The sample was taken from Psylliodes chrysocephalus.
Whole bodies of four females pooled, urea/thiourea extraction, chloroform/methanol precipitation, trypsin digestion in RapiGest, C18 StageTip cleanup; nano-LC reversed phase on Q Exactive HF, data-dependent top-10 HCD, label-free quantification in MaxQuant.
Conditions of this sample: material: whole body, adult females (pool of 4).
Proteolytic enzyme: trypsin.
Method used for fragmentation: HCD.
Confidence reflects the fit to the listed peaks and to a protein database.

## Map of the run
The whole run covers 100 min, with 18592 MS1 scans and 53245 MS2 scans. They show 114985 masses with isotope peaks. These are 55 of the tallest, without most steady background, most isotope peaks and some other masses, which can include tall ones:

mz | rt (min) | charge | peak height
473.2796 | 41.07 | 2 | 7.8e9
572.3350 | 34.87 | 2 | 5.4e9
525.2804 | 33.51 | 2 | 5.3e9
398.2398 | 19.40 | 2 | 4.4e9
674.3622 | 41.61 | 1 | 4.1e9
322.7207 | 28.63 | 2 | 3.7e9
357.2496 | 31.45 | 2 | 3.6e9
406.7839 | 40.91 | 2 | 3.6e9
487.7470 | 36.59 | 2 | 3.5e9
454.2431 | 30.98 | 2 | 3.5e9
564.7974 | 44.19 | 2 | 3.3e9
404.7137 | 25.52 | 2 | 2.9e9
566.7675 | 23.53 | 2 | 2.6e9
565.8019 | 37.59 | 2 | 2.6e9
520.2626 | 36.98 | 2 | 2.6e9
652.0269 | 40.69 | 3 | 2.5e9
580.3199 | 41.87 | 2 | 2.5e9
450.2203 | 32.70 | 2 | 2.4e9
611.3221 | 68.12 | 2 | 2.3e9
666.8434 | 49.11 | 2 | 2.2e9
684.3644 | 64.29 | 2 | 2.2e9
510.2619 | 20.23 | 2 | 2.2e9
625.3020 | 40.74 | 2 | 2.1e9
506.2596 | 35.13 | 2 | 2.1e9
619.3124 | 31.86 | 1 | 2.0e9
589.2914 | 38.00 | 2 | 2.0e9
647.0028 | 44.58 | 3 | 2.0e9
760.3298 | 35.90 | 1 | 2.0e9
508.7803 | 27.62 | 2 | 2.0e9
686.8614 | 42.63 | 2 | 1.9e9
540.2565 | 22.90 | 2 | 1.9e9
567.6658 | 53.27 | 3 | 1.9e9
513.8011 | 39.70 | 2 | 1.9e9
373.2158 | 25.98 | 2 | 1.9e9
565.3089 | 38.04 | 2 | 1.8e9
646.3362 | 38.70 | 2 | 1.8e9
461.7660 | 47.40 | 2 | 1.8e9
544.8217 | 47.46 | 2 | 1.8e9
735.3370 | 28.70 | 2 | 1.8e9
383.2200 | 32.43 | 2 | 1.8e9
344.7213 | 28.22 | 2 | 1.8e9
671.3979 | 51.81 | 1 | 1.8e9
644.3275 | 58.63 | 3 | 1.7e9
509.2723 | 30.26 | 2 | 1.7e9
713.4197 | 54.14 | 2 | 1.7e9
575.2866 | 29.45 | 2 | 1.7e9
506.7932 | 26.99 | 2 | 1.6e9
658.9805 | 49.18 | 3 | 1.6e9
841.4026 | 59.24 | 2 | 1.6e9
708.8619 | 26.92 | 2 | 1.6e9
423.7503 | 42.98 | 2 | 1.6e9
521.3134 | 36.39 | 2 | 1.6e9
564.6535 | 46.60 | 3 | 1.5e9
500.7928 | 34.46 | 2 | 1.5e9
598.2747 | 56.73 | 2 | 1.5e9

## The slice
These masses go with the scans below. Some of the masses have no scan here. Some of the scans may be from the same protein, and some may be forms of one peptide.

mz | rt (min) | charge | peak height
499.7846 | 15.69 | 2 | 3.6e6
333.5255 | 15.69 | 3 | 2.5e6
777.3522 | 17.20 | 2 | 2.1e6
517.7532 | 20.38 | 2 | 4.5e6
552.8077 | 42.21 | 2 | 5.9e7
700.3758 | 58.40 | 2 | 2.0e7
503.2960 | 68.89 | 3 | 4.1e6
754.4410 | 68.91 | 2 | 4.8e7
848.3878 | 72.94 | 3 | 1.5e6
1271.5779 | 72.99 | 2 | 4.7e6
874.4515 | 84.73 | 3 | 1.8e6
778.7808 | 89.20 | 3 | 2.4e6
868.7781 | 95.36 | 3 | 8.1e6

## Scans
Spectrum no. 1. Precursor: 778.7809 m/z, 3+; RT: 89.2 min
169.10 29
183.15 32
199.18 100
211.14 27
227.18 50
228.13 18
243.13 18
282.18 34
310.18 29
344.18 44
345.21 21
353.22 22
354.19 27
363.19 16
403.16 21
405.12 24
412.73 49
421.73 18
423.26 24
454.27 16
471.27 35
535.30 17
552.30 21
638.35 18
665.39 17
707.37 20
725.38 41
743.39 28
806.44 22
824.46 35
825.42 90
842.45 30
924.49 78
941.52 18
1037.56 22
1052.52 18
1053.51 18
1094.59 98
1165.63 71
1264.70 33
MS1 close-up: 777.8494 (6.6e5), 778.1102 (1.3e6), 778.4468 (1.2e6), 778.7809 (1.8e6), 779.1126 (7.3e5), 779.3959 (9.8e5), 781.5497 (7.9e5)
Possible identities:
  IIPAIATTTSVVAGLVC[Carbamidomethyl]LELYK selected as M+2	99%
Source protein: E1 ubiquitin-activating enzyme (PSYICH_LOCUS677, A0A9P0CED6)
Explained peaks:
169.10 int. PA
183.15 int. IP-CO
199.18 a2
211.14 int. IP
227.18 b2
228.13 int. VAG
243.13 int. LE
282.18 int. IPA
310.18 y2
353.22 int. PAIA
403.16 int. C[Carbamidomethyl]LE
423.26 y3
454.27 int. PAIAT
552.30 y4
665.39 y5
825.42 y6
924.49 y7
1037.56 y8
1094.59 y9
1165.63 y10
1264.70 y11

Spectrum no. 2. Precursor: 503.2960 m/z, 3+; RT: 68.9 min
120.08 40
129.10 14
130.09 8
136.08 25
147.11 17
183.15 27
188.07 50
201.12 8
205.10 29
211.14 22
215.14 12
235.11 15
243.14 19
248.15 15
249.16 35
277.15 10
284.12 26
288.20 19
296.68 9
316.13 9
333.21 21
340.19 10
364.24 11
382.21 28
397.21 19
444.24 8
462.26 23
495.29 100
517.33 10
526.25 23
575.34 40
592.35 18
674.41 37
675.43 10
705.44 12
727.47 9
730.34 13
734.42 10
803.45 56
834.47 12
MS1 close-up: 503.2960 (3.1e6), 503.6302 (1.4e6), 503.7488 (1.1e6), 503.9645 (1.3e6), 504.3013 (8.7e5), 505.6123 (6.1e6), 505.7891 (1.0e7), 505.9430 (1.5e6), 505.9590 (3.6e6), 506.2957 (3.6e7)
Possible identities:
  LPGVQPLEVLESVK	98%
Source protein: E1 ubiquitin-activating enzyme (PSYICH_LOCUS677, A0A9P0CED6)
Explained peaks:
129.10 y1-H2O
130.09 y1-NH3
147.11 y1
183.15 a2
211.14 b2
215.14 int. LE-CO
243.14 int. LE
333.21 y3
340.19 int. PLE
382.21 int. PGVQ
444.24 y4-H2O
462.26 y4
495.29 b5
575.34 y5
592.35 b6
674.41 y6
705.44 b7
803.45 y7
834.47 b8

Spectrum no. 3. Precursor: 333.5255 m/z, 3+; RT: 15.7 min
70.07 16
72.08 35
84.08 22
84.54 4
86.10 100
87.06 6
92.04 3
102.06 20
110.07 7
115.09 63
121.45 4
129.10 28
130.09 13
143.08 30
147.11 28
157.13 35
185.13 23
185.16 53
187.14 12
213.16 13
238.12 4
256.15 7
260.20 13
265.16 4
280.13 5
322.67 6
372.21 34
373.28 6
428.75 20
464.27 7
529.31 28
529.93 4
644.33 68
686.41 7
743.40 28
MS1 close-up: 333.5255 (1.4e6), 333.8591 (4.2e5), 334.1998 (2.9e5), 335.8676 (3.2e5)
Possible identities:
  AALVDERPK	99%
Source protein: E1 ubiquitin-activating enzyme (PSYICH_LOCUS677, A0A9P0CED6)
Explained peaks:
70.07 P immonium
72.08 V immonium
84.08 K-NH3 immonium
86.10 L/I immonium
102.06 E immonium
115.09 a2
129.10 y1-H2O
130.09 y1-NH3
143.08 b2
147.11 y1
157.13 int. AL-CO
185.13 int. AL
185.16 int. LV-CO
213.16 int. LV
256.15 y4-H2O 2+
265.16 y4 2+
322.67 y5 2+
372.21 y6 2+
428.75 y7 2+
464.27 y8 2+
529.31 y4
644.33 y5
743.40 y6

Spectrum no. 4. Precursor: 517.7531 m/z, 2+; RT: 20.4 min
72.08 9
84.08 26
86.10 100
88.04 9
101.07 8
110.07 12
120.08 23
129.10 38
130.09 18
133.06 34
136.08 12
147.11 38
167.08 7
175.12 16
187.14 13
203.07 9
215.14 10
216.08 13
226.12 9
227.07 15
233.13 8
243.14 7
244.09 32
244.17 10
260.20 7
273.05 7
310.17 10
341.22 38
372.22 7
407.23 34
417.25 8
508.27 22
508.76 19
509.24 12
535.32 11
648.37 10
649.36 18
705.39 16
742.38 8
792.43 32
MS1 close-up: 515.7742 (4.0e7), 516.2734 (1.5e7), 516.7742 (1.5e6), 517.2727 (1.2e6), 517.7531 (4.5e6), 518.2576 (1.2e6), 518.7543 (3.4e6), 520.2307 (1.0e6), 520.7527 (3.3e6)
Possible identities:
  QDSWEQIK selected as M+1	35%
Source protein: Nardilysin (PSYICH_LOCUS12603, A0A9P0DAE2), if the peptide is right
Explained peaks:
84.08 K-NH3 immonium
86.10 L/I immonium
88.04 D immonium
101.07 a1
129.10 y1-H2O
130.09 y1-NH3
147.11 y1
227.07 b2-NH3
244.09 b2
260.20 y2

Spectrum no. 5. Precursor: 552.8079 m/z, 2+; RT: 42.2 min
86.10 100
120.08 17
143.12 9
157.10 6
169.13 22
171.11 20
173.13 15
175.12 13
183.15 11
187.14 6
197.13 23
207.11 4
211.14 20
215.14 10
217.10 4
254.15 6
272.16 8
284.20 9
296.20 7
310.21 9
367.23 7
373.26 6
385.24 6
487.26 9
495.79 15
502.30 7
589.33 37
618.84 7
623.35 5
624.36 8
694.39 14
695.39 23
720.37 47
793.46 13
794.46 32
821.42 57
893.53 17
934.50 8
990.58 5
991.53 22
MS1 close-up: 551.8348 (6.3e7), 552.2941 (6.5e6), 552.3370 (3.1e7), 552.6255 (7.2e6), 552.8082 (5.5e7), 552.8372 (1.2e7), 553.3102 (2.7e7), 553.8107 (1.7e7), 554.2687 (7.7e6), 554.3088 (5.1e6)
Possible identities:
  LGLTMSEVVR	99%
Source protein: E1 ubiquitin-activating enzyme (PSYICH_LOCUS677, A0A9P0CED6)
Explained peaks:
86.10 L/I immonium
143.12 a2
171.11 b2
175.12 y1
187.14 int. LT-CO
197.13 int. LT-H2O
215.14 int. LT
254.15 int. GLT-H2O
272.16 int. GLT
284.20 b3
367.23 b4-H2O
373.26 y3
385.24 b4
487.26 y9-H2O 2+
502.30 y4
589.33 y5
720.37 y6
821.42 y7
934.50 y8
991.53 y9
Likely interfering peptide: LPVVAATIYR, charge 2, m/z 551.83; its peaks: b2 211.14, b3 310.21, y5 623.35, y6 694.39, y7 793.46

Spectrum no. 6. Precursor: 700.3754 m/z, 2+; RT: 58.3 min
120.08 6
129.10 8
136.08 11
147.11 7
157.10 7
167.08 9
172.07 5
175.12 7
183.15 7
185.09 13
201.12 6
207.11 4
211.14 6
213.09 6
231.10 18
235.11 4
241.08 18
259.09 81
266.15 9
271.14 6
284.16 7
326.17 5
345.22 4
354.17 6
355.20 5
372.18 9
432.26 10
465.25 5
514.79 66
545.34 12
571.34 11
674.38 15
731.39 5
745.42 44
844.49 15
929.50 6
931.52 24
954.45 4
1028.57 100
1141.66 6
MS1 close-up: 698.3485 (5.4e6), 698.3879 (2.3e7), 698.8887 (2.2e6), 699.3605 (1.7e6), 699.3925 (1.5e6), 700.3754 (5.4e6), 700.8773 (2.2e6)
Possible identities:
  EELPSVAELSGLR	99%
Source protein: E1 ubiquitin-activating enzyme (PSYICH_LOCUS677, A0A9P0CED6)
Explained peaks:
157.10 int. PS-CO
167.08 int. PS-H2O
175.12 y1
183.15 int. LP-CO
185.09 int. PS
201.12 int. LS
211.14 int. LP
231.10 a2
241.08 b2-H2O
259.09 b2
266.15 int. PSV-H2O
284.16 int. PSV
345.22 y3
354.17 b3-H2O
355.20 int. PSVA
372.18 b3
432.26 y4
514.79 y10 2+
545.34 y5
571.34 y11 2+
674.38 y6
745.42 y7
844.49 y8
931.52 y9
1028.57 y10
1141.66 y11

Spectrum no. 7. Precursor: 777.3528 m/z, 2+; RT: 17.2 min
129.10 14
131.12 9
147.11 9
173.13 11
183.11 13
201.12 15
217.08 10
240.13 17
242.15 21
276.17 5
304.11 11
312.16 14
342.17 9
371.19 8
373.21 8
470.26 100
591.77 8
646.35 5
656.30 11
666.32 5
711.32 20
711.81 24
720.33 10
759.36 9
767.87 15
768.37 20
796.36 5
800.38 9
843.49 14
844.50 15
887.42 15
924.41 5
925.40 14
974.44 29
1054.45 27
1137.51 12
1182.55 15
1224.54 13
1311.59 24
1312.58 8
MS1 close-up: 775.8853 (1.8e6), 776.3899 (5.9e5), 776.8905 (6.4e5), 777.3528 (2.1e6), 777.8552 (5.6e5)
Possible identities:
  LSESYSSSQDPPEK	99%
Source protein: E1 ubiquitin-activating enzyme (PSYICH_LOCUS677, A0A9P0CED6)
Explained peaks:
129.10 y1-H2O
147.11 y1
173.13 a2
183.11 b2-H2O
201.12 b2
217.08 int. SE
304.11 int. SES
312.16 b3-H2O
373.21 y3
470.26 y4
800.38 y7
887.42 y8
974.44 y9
1137.51 y10
1224.54 y11

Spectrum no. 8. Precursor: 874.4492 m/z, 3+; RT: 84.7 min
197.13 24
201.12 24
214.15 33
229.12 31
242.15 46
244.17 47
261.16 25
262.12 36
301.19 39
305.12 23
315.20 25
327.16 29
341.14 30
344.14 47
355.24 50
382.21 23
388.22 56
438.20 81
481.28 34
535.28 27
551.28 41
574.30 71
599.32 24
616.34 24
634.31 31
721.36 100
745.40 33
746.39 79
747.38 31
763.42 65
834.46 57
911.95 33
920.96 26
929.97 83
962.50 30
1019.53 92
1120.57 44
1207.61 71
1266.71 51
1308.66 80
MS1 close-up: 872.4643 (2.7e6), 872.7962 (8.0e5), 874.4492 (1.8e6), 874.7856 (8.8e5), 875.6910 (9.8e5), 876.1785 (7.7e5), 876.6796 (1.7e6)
Possible identities:
  QLLFNFPPDQLTSTGQLFWSGPK	99%
Source protein: E1 ubiquitin-activating enzyme (PSYICH_LOCUS677, A0A9P0CED6)
Explained peaks:
214.15 a2
242.15 b2
244.17 y2
261.16 int. LF
262.12 int. FN
301.19 y3
341.14 int. PDQ
355.24 b3
388.22 y4
438.20 int. PPDQ
551.28 int. PPDQL
574.30 y5
599.32 b5-NH3
616.34 b5
721.36 y6
745.40 b6-H2O
746.39 b6-NH3
763.42 b6
834.46 y7
920.96 y17-H2O 2+
929.97 y17 2+
962.50 y8
1019.53 y9
1120.57 y10
1207.61 y11
1308.66 y12

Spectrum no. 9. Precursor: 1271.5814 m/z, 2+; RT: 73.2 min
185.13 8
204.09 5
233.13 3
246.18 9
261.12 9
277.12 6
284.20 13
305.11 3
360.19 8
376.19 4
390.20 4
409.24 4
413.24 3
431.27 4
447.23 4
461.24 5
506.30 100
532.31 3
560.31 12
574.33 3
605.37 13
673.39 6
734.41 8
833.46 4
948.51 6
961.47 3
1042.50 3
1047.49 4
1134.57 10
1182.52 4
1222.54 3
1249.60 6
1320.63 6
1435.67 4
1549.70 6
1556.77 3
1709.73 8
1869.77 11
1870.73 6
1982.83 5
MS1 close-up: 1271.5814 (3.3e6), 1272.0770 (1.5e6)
Possible identities:
  ALVFELC[Carbamidomethyl]C[Carbamidomethyl]NDADGEDVEVPYVK	99%
Source protein: E1 ubiquitin-activating enzyme (PSYICH_LOCUS677, A0A9P0CED6)
Explained peaks:
185.13 b2
233.13 int. PY-CO
246.18 y2
261.12 int. PY
277.12 int. FE
284.20 b3
360.19 int. VPY
376.19 int. VFE
390.20 int. FEL
409.24 y3
431.27 b4
506.30 y4
532.31 a5
560.31 b5
605.37 y5
673.39 b6
734.41 y6
948.51 y8
1134.57 y10
1222.54 b10
1249.60 y11
1320.63 y12
1435.67 y13
1549.70 y14
1709.73 y15
1869.77 y16
1982.83 y17

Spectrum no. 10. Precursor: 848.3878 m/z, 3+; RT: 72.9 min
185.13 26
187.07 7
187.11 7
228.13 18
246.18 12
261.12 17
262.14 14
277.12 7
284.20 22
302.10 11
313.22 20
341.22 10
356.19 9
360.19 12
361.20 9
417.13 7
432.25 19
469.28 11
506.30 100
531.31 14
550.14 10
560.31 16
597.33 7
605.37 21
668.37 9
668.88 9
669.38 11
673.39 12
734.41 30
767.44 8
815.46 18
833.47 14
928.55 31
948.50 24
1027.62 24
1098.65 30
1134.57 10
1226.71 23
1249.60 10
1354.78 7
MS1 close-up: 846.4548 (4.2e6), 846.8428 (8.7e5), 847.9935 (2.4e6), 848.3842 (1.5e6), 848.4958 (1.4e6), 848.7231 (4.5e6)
Possible identities:
  ALVFELC[Carbamidomethyl]C[Carbamidomethyl]NDADGEDVEVPYVK selected as M+1	98%
Source protein: E1 ubiquitin-activating enzyme (PSYICH_LOCUS677, A0A9P0CED6)
Explained peaks:
185.13 b2
187.07 int. DA
246.18 y2
261.12 int. PY
277.12 int. FE
284.20 b3
302.10 int. DAD
360.19 int. VPY
417.13 int. DGED
506.30 y4
550.14 int. C[Carbamidomethyl]C[Carbamidomethyl]ND
560.31 b5
605.37 y5
673.39 b6
734.41 y6
815.46 y7-H2O
833.47 y7
948.50 y8
1134.57 y10
1249.60 y11

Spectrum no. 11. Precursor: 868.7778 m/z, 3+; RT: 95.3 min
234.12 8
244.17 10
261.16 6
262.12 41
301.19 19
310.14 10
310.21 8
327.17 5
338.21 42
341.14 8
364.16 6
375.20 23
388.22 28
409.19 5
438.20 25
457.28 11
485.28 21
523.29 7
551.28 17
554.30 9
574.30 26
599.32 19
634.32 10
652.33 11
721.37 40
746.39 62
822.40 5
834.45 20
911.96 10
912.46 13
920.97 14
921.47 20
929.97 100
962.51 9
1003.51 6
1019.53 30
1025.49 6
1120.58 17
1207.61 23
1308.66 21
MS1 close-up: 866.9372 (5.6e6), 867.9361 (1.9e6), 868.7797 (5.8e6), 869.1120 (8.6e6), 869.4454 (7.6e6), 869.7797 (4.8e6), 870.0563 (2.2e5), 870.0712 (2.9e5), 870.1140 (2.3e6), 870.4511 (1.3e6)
Relative to scan 8, the neutral mass is about 17.01 Da lighter. The peaks in common include that scan's y6, y7, y8, y9, y10, y11, y12 and y17 2+. Shifted by that mass: scan 8's b5 to 599.32, b6 to 746.39.
Possible identities:
  [Gln->pyro-Glu]-QLLFNFPPDQLTSTGQLFWSGPK	99%
Source protein: E1 ubiquitin-activating enzyme (PSYICH_LOCUS677, A0A9P0CED6)
Explained peaks:
234.12 int. FN-CO
244.17 y2
261.16 int. LF
262.12 int. FN
301.19 y3
310.14 int. PPD
310.21 a3
338.21 b3
341.14 int. PDQ
375.20 int. LFN
388.22 y4
409.19 int. FNF
438.20 int. PPDQ
457.28 a4
485.28 b4
551.28 int. PPDQL
574.30 y5
599.32 b5
652.33 int. PPDQLT
721.37 y6
746.39 b6
834.45 y7
920.97 y17-H2O 2+
921.47 y17-NH3 2+
929.97 y17 2+
962.51 y8
1003.51 y18 2+
1019.53 y9
1120.58 y10
1207.61 y11
1308.66 y12

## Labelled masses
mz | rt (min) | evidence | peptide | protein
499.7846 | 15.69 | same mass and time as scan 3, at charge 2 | AALVDERPK | E1 ubiquitin-activating enzyme (A0A9P0CED6)
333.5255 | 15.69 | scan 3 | AALVDERPK | E1 ubiquitin-activating enzyme (A0A9P0CED6)
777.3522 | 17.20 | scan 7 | LSESYSSSQDPPEK | E1 ubiquitin-activating enzyme (A0A9P0CED6)
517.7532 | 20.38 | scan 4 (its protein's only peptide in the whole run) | QDSWEQIK selected as M+1 (only a guess) | Nardilysin (A0A9P0DAE2), if the peptide is right (rests on one peptide)
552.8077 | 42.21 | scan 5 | LGLTMSEVVR | E1 ubiquitin-activating enzyme (A0A9P0CED6)
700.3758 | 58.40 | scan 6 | EELPSVAELSGLR | E1 ubiquitin-activating enzyme (A0A9P0CED6)
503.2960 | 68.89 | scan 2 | LPGVQPLEVLESVK | E1 ubiquitin-activating enzyme (A0A9P0CED6)
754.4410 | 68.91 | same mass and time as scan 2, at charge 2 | LPGVQPLEVLESVK | E1 ubiquitin-activating enzyme (A0A9P0CED6)
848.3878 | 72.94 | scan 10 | ALVFELC[Carbamidomethyl]C[Carbamidomethyl]NDADGEDVEVPYVK selected as M+1 | E1 ubiquitin-activating enzyme (A0A9P0CED6)
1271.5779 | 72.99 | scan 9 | ALVFELC[Carbamidomethyl]C[Carbamidomethyl]NDADGEDVEVPYVK | E1 ubiquitin-activating enzyme (A0A9P0CED6)
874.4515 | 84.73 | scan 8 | QLLFNFPPDQLTSTGQLFWSGPK | E1 ubiquitin-activating enzyme (A0A9P0CED6)
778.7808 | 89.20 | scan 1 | IIPAIATTTSVVAGLVC[Carbamidomethyl]LELYK selected as M+2 | E1 ubiquitin-activating enzyme (A0A9P0CED6)
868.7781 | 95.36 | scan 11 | [Gln->pyro-Glu]-QLLFNFPPDQLTSTGQLFWSGPK | E1 ubiquitin-activating enzyme (A0A9P0CED6)

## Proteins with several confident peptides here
- Scans 1, 2, 3, 5, 6, 7, 8, 9, 10 and 11: 8 peptides of E1 ubiquitin-activating enzyme (PSYICH_LOCUS677, A0A9P0CED6). These scans cover residues 603-616, 668-690, 713-735, 820-832, 879-900, 994-1003 and 1016-1037 of its 1041 residues.